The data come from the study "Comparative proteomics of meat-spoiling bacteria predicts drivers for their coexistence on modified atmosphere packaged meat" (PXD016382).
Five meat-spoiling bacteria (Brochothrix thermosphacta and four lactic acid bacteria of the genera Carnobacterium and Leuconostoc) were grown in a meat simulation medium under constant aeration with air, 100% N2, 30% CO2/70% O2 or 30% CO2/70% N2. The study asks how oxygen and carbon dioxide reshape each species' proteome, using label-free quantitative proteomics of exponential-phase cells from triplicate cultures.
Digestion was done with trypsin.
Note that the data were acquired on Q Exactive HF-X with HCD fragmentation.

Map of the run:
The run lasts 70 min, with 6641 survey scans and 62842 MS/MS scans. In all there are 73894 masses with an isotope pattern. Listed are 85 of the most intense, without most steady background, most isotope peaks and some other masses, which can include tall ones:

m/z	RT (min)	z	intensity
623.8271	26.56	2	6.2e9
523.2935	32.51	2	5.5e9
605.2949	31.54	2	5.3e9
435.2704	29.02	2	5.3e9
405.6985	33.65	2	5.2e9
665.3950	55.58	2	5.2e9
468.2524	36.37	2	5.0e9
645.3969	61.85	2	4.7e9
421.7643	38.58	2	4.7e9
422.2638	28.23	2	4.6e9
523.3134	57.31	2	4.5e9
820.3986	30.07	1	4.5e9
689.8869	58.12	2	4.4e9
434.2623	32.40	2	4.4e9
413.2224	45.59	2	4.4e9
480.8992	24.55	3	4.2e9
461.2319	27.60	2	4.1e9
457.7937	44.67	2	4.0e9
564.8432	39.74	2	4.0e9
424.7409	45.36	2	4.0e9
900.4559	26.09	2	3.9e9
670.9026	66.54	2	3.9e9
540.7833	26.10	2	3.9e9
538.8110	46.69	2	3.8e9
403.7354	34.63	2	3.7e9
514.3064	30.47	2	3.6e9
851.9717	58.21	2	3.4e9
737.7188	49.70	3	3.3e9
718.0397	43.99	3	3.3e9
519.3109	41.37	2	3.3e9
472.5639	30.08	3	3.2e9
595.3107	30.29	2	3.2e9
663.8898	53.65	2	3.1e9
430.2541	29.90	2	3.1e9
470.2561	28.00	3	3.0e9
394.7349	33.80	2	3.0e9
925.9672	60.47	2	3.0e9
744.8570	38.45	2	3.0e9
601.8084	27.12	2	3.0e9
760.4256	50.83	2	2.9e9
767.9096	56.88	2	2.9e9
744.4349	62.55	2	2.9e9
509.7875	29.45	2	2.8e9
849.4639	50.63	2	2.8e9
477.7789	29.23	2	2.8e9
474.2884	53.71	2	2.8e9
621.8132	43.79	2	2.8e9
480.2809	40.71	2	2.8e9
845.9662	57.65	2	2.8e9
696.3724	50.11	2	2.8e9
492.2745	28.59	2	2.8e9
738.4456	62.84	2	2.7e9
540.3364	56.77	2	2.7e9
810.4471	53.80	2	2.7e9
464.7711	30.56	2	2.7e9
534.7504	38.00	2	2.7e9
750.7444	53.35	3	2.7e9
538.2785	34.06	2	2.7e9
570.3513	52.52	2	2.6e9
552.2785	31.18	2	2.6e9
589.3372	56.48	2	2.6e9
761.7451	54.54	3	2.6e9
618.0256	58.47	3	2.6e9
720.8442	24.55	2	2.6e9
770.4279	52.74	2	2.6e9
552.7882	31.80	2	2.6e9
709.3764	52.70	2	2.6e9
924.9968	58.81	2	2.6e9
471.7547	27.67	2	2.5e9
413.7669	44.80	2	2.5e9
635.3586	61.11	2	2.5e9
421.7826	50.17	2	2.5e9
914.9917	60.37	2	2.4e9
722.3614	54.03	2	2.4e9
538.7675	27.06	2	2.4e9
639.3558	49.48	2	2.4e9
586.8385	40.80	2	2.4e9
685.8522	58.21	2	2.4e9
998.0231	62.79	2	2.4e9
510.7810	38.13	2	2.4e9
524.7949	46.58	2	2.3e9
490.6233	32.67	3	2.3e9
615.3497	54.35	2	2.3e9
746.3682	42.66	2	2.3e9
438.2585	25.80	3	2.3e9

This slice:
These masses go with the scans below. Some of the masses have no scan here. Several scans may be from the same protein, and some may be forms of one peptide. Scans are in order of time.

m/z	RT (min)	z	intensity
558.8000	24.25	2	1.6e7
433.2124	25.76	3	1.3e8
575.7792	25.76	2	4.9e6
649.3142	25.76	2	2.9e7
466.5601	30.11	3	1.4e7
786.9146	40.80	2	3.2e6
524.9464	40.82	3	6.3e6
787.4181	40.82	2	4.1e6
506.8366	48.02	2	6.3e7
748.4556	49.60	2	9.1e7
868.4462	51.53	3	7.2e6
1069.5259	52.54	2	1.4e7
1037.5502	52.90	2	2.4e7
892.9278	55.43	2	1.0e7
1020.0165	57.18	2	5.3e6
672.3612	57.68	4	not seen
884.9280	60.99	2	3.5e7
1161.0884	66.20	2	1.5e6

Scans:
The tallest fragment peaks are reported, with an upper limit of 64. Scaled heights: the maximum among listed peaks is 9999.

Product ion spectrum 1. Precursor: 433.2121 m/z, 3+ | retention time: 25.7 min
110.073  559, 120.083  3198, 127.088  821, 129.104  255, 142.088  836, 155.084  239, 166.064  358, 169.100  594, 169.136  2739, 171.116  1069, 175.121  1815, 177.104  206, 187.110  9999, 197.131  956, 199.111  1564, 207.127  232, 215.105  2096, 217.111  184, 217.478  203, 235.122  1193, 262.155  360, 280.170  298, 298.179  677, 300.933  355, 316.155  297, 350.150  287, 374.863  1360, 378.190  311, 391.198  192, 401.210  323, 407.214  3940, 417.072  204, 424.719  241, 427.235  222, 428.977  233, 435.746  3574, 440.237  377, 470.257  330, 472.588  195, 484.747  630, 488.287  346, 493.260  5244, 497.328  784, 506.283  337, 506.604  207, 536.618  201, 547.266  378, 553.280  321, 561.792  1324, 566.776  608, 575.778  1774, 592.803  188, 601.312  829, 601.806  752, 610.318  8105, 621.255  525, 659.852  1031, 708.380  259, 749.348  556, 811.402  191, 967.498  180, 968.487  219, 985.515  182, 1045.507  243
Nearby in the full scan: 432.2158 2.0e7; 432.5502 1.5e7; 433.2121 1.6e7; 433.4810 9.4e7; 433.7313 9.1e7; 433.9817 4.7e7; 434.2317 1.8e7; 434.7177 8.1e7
Proposed sequence: FGGTSVKDDESR 0.90
From: Aspartokinase (dapG, A0AAW9K5G3)
Peaks accounted for:
  175.121 y1
  262.155 y2
  391.198 y3
  621.255 y5
  749.348 y6
  424.719 y7^2
  547.266 y10^2
  575.778 y11^2
  566.776 y11-18^2
  177.104 a2
  120.083 F immonium

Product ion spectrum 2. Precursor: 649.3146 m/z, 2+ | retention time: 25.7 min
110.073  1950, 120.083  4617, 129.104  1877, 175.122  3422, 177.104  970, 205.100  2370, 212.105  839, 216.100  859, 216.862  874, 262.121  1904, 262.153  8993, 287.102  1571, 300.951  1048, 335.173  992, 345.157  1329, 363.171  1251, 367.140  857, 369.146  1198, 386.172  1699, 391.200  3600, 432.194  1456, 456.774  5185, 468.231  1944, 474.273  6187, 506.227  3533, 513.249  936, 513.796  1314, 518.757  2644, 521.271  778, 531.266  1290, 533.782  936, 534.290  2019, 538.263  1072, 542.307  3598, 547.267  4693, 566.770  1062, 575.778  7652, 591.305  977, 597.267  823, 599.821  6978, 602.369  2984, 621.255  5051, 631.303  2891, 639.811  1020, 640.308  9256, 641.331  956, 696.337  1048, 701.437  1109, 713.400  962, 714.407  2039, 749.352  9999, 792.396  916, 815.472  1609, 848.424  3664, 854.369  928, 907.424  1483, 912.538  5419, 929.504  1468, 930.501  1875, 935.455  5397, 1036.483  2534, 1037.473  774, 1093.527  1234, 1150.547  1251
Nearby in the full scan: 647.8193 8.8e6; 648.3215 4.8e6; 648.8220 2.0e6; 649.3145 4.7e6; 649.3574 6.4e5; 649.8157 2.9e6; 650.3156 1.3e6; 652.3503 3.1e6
The same neutral mass as scan 1, at another charge and at about the same time. The peaks in common include that scan's y1, y2, y3, y5, y6, y10^2 and y11^2.
Proposed sequence: FGGTSVKDDESR 0.99
From: Aspartokinase (dapG, A0AAW9K5G3)
Peaks accounted for:
  175.122 y1
  262.153 y2
  391.200 y3
  506.227 y4
  621.255 y5
  749.352 y6
  848.424 y7
  935.455 y8
  468.231 y8^2
  518.757 y9^2
  1093.527 y10
  547.267 y10^2
  1150.547 y11
  575.778 y11^2
  205.100 b2
  262.121 b3
  363.171 b4
  792.396 b8
  907.424 b9
  538.263 y10-18^2
  566.770 y11-18^2
  345.157 b4-18
  432.194 b5-18
  531.266 b6-18
  177.104 a2
  335.173 a4
  640.308 precursor-18^2
  216.100 internal GGT
  120.083 F immonium

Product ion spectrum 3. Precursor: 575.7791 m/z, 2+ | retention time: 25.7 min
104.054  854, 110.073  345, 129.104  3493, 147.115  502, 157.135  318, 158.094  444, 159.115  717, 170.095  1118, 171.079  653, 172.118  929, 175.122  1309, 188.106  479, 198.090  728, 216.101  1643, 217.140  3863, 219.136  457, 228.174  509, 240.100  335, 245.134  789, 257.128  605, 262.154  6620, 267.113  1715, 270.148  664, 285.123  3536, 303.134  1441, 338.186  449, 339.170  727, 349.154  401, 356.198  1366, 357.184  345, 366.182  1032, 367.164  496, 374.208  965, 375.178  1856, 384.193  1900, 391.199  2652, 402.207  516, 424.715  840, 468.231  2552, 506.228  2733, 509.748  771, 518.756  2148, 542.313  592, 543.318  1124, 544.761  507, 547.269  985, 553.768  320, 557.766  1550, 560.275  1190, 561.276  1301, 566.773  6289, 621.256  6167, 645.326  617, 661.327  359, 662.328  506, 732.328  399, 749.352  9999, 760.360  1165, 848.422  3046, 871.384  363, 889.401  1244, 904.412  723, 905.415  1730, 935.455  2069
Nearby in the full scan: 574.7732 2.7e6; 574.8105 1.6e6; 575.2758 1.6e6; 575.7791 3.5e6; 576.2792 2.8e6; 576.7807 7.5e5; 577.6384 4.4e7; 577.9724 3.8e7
Relative to scan 1, the neutral mass is about 147.07 Da lighter. The two peak together, so the shorter may have broken off the longer in the ion source. Shared peaks include scan 1's y1, y2, y3, y5, y6, y7^2 and y10^2.
Proposed sequence: GGTSVKDDESR 0.99
From: Aspartokinase (dapG, A0AAW9K5G3)
Peaks accounted for:
  175.122 y1
  262.154 y2
  391.199 y3
  506.228 y4
  621.256 y5
  749.352 y6
  375.178 y6^2
  848.422 y7
  424.715 y7^2
  935.455 y8
  468.231 y8^2
  518.756 y9^2
  547.269 y10^2
  216.101 b3
  303.134 b4
  402.207 b5
  645.326 b7
  760.360 b8
  889.401 b9
  158.094 y1-17
  732.328 y6-17
  509.748 y9-18^2
  198.090 b3-18
  285.123 b4-18
  384.193 b5-18
  871.384 b9-18
  188.106 a3
  374.208 a5
  566.773 precursor-18^2
  228.174 internal VK

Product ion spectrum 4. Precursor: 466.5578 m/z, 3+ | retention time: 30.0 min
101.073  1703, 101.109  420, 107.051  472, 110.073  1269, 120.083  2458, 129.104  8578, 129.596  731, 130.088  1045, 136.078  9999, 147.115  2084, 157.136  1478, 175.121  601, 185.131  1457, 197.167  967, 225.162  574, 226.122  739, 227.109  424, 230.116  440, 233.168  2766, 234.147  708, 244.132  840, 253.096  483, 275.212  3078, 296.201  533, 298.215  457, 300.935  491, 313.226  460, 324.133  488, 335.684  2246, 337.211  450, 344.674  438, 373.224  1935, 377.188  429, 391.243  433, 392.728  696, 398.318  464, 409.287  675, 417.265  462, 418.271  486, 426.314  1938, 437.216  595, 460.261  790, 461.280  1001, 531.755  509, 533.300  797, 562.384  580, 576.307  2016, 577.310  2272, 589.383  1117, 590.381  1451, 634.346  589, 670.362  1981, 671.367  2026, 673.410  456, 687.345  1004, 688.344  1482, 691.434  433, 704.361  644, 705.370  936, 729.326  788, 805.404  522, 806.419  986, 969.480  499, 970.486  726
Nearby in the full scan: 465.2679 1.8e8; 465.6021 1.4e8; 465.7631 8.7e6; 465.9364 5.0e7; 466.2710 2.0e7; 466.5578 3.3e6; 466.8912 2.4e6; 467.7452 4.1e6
Proposed sequence: AEEDYTIDVQSK 0.20 / KFPEWNQM(ox)SSK 0.15
Fragments explained for the leading candidate:
  147.115 y1
  234.147 y2
  461.280 y4
  576.307 y5
  130.088 y1-17
  671.367 y6-18
  101.109 K immonium
  136.078 Y immonium

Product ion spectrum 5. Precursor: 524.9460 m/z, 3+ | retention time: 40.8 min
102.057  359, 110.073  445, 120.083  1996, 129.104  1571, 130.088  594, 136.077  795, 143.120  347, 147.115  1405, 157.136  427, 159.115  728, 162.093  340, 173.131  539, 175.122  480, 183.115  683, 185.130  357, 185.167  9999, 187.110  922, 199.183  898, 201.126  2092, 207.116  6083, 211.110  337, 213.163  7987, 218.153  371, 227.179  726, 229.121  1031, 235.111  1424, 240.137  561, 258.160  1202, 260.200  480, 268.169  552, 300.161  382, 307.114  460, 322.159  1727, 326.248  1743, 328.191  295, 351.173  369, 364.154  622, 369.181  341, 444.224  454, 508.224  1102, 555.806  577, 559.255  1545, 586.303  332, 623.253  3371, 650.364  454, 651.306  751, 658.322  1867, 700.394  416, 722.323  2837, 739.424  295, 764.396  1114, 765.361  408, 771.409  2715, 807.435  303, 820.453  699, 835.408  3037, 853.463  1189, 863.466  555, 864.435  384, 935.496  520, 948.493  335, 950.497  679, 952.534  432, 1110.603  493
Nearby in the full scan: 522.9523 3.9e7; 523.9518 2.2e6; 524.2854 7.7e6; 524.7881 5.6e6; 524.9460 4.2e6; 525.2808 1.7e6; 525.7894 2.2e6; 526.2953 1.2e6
Proposed sequence: SFEVGTVNENHVLK 0.99
From: ABC transporter ATP-binding protein (RAK27_06770, A0AAW9JPH3)
Peaks accounted for:
  147.115 y1
  260.200 y2
  739.424 y6
  853.463 y7
  952.534 y8
  1110.603 y10
  555.806 y10^2
  235.111 b2
  364.154 b3
  129.104 y1-18
  130.088 y1-17
  207.116 a2
  102.057 E immonium
  110.073 H immonium
  120.083 F immonium
Another precursor seems to contribute: VLLVDADM(ox)R [z=2] - y1 175.122, b2 213.163, y2 322.159, b3 326.248, y4 508.224, y5 623.253, y6 722.323, y7 835.408, y8 948.493

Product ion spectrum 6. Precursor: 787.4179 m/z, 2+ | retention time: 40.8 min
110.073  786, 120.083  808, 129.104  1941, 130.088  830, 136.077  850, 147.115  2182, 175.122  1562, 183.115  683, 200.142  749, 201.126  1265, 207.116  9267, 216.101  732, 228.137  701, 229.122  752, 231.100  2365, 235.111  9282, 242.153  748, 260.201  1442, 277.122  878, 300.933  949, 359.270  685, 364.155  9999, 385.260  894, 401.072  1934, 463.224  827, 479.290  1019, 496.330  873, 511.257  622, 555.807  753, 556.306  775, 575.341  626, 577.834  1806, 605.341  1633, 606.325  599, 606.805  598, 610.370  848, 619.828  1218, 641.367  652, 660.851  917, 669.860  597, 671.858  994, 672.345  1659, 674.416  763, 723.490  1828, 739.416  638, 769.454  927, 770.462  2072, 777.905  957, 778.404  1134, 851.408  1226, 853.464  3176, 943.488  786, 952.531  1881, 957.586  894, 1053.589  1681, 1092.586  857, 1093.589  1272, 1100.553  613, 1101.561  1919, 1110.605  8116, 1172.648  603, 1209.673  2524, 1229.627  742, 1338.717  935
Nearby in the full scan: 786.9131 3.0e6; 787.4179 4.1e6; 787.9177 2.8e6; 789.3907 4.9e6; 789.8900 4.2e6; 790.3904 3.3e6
Proposed sequence: SFEVGTVNENHVLK with an M+1 precursor 0.99
From: ABC transporter ATP-binding protein (RAK27_06770, A0AAW9JPH3)
Peaks accounted for:
  147.115 y1
  260.201 y2
  359.270 y3
  496.330 y4
  610.370 y5
  739.416 y6
  853.464 y7
  952.531 y8
  1053.589 y9
  1110.605 y10
  555.807 y10^2
  1209.673 y11
  605.341 y11^2
  1338.717 y12
  669.860 y12^2
  235.111 b2
  364.155 b3
  463.224 b4
  129.104 y1-18
  130.088 y1-17
  1092.586 y10-18
  660.851 y12-18^2
  207.116 a2
  777.905 precursor-18^2
  778.404 precursor-17^2
  183.115 internal TV-18
  201.126 internal TV
  229.122 internal EV
  277.122 internal FE
  110.073 H immonium
  120.083 F immonium
  556.306 y10^2 isotope
  1093.589 y10-18 isotope

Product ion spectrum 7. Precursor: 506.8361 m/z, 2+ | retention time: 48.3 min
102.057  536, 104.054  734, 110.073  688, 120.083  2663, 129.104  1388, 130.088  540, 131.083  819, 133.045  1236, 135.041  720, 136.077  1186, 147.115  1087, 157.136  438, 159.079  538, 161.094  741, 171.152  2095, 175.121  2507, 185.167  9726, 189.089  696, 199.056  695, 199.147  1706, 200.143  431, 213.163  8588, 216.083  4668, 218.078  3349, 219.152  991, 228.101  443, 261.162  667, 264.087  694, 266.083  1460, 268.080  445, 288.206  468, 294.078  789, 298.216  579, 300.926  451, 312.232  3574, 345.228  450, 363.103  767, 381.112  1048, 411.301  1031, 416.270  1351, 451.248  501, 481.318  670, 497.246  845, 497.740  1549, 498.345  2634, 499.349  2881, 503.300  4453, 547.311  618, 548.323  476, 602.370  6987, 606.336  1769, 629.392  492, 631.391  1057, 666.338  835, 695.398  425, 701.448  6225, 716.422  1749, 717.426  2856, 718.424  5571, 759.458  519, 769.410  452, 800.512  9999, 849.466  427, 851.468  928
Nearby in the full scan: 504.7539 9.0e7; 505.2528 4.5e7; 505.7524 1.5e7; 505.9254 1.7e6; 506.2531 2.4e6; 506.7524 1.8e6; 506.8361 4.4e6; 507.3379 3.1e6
Proposed sequence: VIVVVSAIGR 0.99
From: Aspartokinase (dapG, A0AAW9K5G3)
Peaks accounted for:
  175.121 y1
  345.228 y3
  416.270 y4
  503.300 y5
  602.370 y6
  800.512 y8
  213.163 b2
  312.232 b3
  411.301 b4
  185.167 a2
  131.083 internal SA-28
  159.079 internal SA
  171.152 internal VV-28
  199.147 internal VV
  298.216 internal VVV

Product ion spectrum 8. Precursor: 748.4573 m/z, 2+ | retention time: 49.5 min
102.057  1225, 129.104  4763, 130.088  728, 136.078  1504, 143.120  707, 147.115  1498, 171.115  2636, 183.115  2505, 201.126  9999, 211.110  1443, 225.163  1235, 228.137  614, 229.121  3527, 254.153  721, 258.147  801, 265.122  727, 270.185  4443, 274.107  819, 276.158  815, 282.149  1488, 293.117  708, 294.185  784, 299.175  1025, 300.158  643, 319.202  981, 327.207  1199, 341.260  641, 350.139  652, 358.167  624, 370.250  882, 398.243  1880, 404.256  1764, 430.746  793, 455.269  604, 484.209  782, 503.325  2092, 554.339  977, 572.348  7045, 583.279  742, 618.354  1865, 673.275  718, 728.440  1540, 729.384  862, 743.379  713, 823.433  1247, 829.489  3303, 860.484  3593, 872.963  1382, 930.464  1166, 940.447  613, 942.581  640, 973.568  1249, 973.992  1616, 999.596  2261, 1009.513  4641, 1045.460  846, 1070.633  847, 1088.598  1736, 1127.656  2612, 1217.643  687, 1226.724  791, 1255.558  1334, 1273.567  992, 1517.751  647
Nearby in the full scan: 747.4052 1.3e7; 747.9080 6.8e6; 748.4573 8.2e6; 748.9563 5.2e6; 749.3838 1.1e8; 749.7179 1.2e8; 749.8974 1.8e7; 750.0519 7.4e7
Proposed sequence: VAVVGAGITGVPGVTAK 0.99
From: Aspartokinase (dapG, A0AAW9K5G3)
Peaks accounted for:
  147.115 y1
  319.202 y3
  572.348 y6
  728.440 y8
  829.489 y9
  942.581 y10
  999.596 y11
  1070.633 y12
  1127.656 y13
  1226.724 y14
  171.115 b2
  270.185 b3
  554.339 b7
  129.104 y1-18
  130.088 y1-17
  201.126 y2-17
  143.120 a2
  228.137 internal VGA
  254.153 internal GVP
  258.147 internal TGV
  299.175 internal GAGI
  327.207 internal AVVG

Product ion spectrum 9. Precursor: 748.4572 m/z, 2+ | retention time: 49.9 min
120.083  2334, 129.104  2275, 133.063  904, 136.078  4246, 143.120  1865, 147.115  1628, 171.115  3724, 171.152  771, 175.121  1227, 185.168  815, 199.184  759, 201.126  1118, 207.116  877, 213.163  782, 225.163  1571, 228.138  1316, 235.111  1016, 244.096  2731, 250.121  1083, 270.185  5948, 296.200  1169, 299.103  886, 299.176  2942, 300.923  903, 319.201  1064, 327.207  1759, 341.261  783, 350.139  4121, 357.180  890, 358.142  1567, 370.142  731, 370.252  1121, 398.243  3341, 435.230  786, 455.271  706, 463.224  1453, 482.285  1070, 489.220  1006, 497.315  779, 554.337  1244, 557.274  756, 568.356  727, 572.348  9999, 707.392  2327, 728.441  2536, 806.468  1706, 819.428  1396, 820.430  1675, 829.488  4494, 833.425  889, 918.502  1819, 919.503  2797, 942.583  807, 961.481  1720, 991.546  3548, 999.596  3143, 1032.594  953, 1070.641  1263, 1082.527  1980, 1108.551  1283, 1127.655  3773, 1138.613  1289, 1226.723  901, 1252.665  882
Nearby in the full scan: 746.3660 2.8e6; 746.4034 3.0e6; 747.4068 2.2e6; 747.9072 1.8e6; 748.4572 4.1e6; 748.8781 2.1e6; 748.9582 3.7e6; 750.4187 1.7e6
Same precursor as scan 8 and at about the same time. Recurring here: scan 8's y6, y8, y9, y10, y11, y12, y13 and y14.
Proposed sequence: VAVVGAGITGVPGVTAK 0.99
From: Aspartokinase (dapG, A0AAW9K5G3)
Peaks accounted for:
  147.115 y1
  319.201 y3
  572.348 y6
  728.441 y8
  829.488 y9
  942.583 y10
  999.596 y11
  1070.641 y12
  1127.655 y13
  1226.723 y14
  171.115 b2
  270.185 b3
  497.315 b6
  554.337 b7
  129.104 y1-18
  201.126 y2-17
  143.120 a2
  228.138 internal VGA
  299.176 internal GAGI
  327.207 internal AVVG
Another precursor seems to contribute: YADLIVSTGVNVDK [z=2] - b2 235.111, b3 350.139, b4 463.224, y8 819.428, y9 918.502

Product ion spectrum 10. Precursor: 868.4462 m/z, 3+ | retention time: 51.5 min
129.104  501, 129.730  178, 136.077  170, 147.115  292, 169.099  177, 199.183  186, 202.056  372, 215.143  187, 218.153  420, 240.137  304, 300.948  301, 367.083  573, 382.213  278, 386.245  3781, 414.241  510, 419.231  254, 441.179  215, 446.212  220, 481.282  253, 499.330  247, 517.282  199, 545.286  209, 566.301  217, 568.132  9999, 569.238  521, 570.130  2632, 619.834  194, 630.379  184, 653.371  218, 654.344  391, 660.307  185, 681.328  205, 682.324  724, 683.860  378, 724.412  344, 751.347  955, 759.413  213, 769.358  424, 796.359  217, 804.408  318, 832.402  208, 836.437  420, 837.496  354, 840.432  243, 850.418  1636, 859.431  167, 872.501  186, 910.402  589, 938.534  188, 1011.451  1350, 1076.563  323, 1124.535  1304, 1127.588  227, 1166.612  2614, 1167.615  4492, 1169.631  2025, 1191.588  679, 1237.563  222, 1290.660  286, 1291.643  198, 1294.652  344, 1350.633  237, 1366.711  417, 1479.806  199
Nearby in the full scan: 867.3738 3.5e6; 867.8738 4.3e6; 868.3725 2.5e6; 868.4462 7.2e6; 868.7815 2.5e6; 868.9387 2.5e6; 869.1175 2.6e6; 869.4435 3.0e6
Proposed sequence: KN(deam)GLPAAALTGQDAGIITNDDFSNAK 0.95
From: Aspartokinase (dapG, A0AAW9K5G3)
Peaks accounted for:
  147.115 y1
  218.153 y2
  419.231 y4
  566.301 y5
  681.328 y6
  796.359 y7
  910.402 y8
  1011.451 y9
  1124.535 y10
  1294.652 y12
  414.241 b4
  653.371 b7
  724.412 b8
  837.496 b9
  938.534 b10
  619.834 b13^2
  1366.711 b15
  683.860 b15^2
  1479.806 b16
  129.104 y1-18
  386.245 a4

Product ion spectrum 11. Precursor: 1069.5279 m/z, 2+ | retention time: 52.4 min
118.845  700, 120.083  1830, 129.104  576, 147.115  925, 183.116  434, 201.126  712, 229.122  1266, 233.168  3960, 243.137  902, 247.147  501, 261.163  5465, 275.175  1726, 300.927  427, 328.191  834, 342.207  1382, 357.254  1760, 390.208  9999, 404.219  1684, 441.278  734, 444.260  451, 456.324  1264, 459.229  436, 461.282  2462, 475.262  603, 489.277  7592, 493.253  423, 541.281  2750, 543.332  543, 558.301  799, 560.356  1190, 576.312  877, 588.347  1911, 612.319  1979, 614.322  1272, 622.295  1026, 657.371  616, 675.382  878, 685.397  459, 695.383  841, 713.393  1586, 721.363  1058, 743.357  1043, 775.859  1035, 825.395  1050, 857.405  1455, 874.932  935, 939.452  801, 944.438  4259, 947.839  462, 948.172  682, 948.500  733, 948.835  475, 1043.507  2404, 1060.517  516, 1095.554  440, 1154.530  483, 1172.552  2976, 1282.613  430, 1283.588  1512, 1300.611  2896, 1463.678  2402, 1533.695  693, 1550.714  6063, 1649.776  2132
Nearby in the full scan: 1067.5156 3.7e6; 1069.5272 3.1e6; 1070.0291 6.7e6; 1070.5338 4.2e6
Proposed sequence: FLEVVSYQEVSNMAHEGAK 0.99
From: Aspartokinase (dapG, A0AAW9K5G3)
Peaks accounted for:
  147.115 y1
  275.175 y3
  404.219 y4
  541.281 y5
  612.319 y6
  743.357 y7
  857.405 y8
  944.438 y9
  1043.507 y10
  1172.552 y11
  1300.611 y12
  1463.678 y13
  1550.714 y14
  775.859 y14^2
  1649.776 y15
  825.395 y15^2
  874.932 y16^2
  939.452 y17^2
  261.163 b2
  390.208 b3
  489.277 b4
  588.347 b5
  675.382 b6
  1095.554 b9
  129.104 y1-18
  201.126 y2-17
  1282.613 y12-18
  1283.588 y12-17
  1533.695 y14-17
  657.371 b6-18
  948.500 b8-18
  233.168 a2
  461.282 a4
  560.356 a5
  1060.517 precursor-18^2
  229.122 internal EV
  243.137 internal LE
  328.191 internal EVV
  342.207 internal LEV
  441.278 internal LEVV
  120.083 F immonium

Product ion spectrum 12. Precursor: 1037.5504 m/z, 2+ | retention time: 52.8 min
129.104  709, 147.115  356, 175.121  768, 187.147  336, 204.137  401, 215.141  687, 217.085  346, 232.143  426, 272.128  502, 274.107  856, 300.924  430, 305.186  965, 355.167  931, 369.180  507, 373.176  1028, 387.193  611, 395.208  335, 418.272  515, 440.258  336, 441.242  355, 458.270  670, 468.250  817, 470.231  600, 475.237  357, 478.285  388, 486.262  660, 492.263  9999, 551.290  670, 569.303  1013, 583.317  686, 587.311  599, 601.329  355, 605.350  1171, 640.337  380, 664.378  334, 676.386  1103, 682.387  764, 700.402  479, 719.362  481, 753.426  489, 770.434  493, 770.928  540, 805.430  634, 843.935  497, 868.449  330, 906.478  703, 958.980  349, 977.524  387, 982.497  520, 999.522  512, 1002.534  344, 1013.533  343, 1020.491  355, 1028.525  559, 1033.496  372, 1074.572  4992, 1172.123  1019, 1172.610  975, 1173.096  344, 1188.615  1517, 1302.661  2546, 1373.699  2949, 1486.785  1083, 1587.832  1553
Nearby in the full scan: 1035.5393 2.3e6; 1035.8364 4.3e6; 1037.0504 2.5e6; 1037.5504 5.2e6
Proposed sequence: unassigned

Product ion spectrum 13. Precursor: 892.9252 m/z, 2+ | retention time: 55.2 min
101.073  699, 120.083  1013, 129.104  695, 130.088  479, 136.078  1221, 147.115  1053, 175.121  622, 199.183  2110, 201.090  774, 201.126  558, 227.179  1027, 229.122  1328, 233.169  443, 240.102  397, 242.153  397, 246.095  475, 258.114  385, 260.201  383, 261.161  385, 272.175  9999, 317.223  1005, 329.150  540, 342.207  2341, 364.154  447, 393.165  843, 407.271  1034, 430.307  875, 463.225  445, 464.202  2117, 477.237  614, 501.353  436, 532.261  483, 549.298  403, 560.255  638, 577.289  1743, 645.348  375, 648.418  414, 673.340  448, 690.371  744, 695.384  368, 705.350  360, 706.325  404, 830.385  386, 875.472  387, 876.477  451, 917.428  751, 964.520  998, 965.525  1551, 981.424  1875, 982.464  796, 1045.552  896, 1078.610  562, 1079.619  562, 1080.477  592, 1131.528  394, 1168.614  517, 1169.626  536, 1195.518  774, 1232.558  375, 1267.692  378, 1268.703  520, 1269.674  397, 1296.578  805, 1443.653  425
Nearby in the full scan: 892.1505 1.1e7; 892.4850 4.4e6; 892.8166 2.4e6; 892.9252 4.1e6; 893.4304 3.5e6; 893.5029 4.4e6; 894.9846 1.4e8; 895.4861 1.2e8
Proposed sequence: IDIFTDVSGMM(ox)TADPR 0.90 / IDIFTDVSGM(ox)MTADPR 0.05
From: Aspartokinase (dapG, A0AAW9K5G3)
Fragments explained for the leading candidate:
  175.121 y1
  272.175 y2
  706.325 y6
  981.424 y9
  1080.477 y10
  1195.518 y11
  1296.578 y12
  1443.653 y13
  229.122 b2
  342.207 b3
  705.350 b6
  917.428 y9-64
  1131.528 y11-64
  201.126 a2
  364.154 internal FTD
  463.225 internal FTDV
  477.237 internal DIFT
  120.083 F immonium

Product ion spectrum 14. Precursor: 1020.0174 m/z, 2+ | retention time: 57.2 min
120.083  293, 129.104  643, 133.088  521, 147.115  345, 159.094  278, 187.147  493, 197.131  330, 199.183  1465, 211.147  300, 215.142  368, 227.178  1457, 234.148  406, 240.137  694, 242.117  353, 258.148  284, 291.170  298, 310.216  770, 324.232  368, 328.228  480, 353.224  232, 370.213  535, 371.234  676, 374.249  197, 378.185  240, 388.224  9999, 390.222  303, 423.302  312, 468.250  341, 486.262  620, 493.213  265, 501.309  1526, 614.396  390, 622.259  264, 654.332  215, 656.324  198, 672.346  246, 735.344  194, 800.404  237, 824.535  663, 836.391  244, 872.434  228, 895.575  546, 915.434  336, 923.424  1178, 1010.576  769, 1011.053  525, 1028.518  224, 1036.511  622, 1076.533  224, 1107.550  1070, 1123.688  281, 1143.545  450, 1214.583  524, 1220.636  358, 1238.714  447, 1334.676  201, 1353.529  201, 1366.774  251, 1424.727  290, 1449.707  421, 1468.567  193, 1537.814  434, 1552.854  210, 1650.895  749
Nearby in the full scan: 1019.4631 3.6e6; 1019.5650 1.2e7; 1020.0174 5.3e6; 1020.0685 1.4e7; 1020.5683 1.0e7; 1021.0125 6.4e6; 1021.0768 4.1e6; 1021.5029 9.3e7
Proposed sequence: IIFSEN(deam)NIAISTLEDC(cam)AK 0.95 / IIFSENN(deam)IAISTLEDC(cam)AK 0.05
From: Aspartokinase (dapG, A0AAW9K5G3)
Fragments explained for the leading candidate:
  147.115 y1
  378.185 y3
  493.213 y4
  622.259 y5
  735.344 y6
  836.391 y7
  923.424 y8
  1036.511 y9
  1107.550 y10
  1220.636 y11
  1334.676 y12
  1449.707 y13
  227.178 b2
  374.249 b3
  129.104 y1-18
  199.183 a2
  120.083 F immonium

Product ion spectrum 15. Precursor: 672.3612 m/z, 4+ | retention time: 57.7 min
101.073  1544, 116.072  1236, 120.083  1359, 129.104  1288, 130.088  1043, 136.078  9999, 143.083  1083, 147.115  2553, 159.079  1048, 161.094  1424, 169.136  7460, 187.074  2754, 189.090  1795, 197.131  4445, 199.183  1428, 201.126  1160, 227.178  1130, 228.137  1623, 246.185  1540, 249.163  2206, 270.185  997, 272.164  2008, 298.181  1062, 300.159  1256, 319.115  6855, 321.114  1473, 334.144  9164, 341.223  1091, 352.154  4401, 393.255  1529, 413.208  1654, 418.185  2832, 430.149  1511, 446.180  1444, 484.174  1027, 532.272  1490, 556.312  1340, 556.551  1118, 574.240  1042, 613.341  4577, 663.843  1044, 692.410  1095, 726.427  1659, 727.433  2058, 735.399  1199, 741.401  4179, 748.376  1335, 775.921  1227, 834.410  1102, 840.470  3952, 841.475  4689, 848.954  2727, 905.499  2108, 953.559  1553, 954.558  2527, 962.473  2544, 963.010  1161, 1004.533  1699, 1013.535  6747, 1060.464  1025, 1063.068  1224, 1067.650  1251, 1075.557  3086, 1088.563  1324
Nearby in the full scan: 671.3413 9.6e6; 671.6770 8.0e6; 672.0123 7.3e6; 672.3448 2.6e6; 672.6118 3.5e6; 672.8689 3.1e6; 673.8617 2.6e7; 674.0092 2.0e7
Proposed sequence: STYLPVTDLGTLVTHSELQVGHYR 0.90
From: Aspartokinase (dapG, A0AAW9K5G3)
Peaks accounted for:
  532.272 y4
  1088.563 y9
  663.843 y11^2
  848.954 y15^2
  905.499 y16^2
  963.010 y17^2
  1013.535 y18^2
  1063.068 y19^2
  741.401 y20^3
  189.090 b2
  352.154 b3
  1004.533 y18-18^2
  334.144 b3-18
  161.094 a2
  272.164 internal LGT
  298.181 internal PVT
  341.223 internal LQV
  413.208 internal PVTD
  101.073 Q immonium
  136.078 Y immonium

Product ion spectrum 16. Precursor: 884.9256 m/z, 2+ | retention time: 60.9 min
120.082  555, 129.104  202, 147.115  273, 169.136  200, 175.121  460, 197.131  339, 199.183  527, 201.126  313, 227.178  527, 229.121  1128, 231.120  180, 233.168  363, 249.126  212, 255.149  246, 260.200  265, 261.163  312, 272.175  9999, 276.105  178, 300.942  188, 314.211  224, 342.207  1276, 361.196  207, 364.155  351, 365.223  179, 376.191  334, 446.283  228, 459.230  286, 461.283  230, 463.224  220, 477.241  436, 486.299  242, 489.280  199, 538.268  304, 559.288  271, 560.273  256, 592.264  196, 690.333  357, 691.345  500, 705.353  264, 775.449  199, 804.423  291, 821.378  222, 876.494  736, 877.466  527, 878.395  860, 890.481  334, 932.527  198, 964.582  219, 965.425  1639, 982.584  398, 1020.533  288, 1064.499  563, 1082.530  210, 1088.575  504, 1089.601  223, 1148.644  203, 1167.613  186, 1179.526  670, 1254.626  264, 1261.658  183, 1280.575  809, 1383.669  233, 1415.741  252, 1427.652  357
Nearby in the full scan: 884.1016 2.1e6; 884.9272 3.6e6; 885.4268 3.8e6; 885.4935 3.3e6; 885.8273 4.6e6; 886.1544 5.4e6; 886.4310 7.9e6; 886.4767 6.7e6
Relative to scan 13, the neutral mass is about 16.00 Da lighter. Shared peaks include scan 13's b2, b3, b6, y1 and y2. Shifted by that mass: scan 13's y6 to 690.333, y9 to 965.425, y10 to 1064.499, y11 to 1179.526, y12 to 1280.575.
Proposed sequence: IDIFTDVSGMMTADPR 0.99
From: Aspartokinase (dapG, A0AAW9K5G3)
Peaks accounted for:
  175.121 y1
  272.175 y2
  559.288 y5
  690.333 y6
  821.378 y7
  878.395 y8
  965.425 y9
  1064.499 y10
  1179.526 y11
  1280.575 y12
  1427.652 y13
  229.121 b2
  342.207 b3
  489.280 b4
  705.353 b6
  804.423 b7
  255.149 y2-17
  201.126 a2
  314.211 a3
  461.283 a4
  233.168 internal IF-28
  249.126 internal FT
  261.163 internal IF
  276.105 internal SGM
  364.155 internal FTD
  376.191 internal DIF
  463.224 internal FTDV
  477.241 internal DIFT
  120.082 F immonium

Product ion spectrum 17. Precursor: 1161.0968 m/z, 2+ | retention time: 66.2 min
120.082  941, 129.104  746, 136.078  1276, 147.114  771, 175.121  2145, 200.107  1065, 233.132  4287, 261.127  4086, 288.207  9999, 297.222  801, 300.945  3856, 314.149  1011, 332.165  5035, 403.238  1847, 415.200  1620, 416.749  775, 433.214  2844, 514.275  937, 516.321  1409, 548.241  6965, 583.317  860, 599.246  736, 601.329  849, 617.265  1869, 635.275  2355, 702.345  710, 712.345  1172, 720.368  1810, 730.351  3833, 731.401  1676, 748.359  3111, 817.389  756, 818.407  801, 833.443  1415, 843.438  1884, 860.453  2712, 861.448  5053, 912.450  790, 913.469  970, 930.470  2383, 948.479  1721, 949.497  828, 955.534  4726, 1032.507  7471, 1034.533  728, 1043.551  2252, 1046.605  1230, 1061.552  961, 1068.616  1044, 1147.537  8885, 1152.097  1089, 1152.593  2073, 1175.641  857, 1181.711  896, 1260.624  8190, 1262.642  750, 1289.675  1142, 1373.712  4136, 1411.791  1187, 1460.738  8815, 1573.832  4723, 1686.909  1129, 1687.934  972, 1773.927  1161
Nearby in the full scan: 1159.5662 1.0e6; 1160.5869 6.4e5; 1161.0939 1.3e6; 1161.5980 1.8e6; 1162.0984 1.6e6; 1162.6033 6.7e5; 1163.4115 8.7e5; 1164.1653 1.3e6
Proposed sequence: PYATDSLLSLIDGDESQLDLR 0.99
From: Aspartokinase (dapG, A0AAW9K5G3)
Peaks accounted for:
  175.121 y1
  288.207 y2
  403.238 y3
  516.321 y4
  860.453 y7
  1032.507 y9
  1147.537 y10
  1260.624 y11
  1373.712 y12
  1460.738 y13
  1573.832 y14
  1686.909 y15
  1773.927 y16
  261.127 b2
  332.165 b3
  433.214 b4
  548.241 b5
  635.275 b6
  748.359 b7
  861.448 b8
  948.479 b9
  1061.552 b10
  1289.675 b12
  415.200 b4-18
  617.265 b6-18
  730.351 b7-18
  843.438 b8-18
  930.470 b9-18
  1043.551 b10-18
  233.132 a2
  720.368 a7
  1152.097 precursor-18^2
  136.078 Y immonium
  1152.593 precursor-18^2 isotope

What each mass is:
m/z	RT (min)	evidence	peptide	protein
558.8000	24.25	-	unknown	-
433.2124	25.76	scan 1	FGGTSVKDDESR	dapG
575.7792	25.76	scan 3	GGTSVKDDESR	dapG
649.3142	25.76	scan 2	FGGTSVKDDESR	dapG
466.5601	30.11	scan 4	AEEDYTIDVQSK (only a guess)	-
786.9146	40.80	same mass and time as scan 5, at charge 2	SFEVGTVNENHVLK	ABC transporter ATP-binding protein (A0AAW9JPH3)
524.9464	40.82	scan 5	SFEVGTVNENHVLK	ABC transporter ATP-binding protein (A0AAW9JPH3)
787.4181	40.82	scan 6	SFEVGTVNENHVLK with an M+1 precursor	ABC transporter ATP-binding protein (A0AAW9JPH3)
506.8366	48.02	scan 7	VIVVVSAIGR	dapG
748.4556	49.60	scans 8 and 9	VAVVGAGITGVPGVTAK	dapG
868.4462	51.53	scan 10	KN(deam)GLPAAALTGQDAGIITNDDFSNAK	dapG
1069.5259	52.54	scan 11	FLEVVSYQEVSNMAHEGAK	dapG
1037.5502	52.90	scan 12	unknown	-
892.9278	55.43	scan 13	IDIFTDVSGMM(ox)TADPR (site uncertain)	dapG
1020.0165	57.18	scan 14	IIFSEN(deam)NIAISTLEDC(cam)AK (site uncertain)	dapG
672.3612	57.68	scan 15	STYLPVTDLGTLVTHSELQVGHYR	dapG
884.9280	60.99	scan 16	IDIFTDVSGMMTADPR	dapG
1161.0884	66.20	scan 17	PYATDSLLSLIDGDESQLDLR	dapG

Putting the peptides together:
- Scans 1, 2, 3, 7, 8, 9, 10, 11, 13, 14, 15, 16 and 17: 10 peptides of Aspartokinase (dapG, A0AAW9K5G3). These scans cover residues 8-19, 36-45, 49-69, 92-117, 174-189, 196-214, 235-258 and 319-353 of its 396 residues.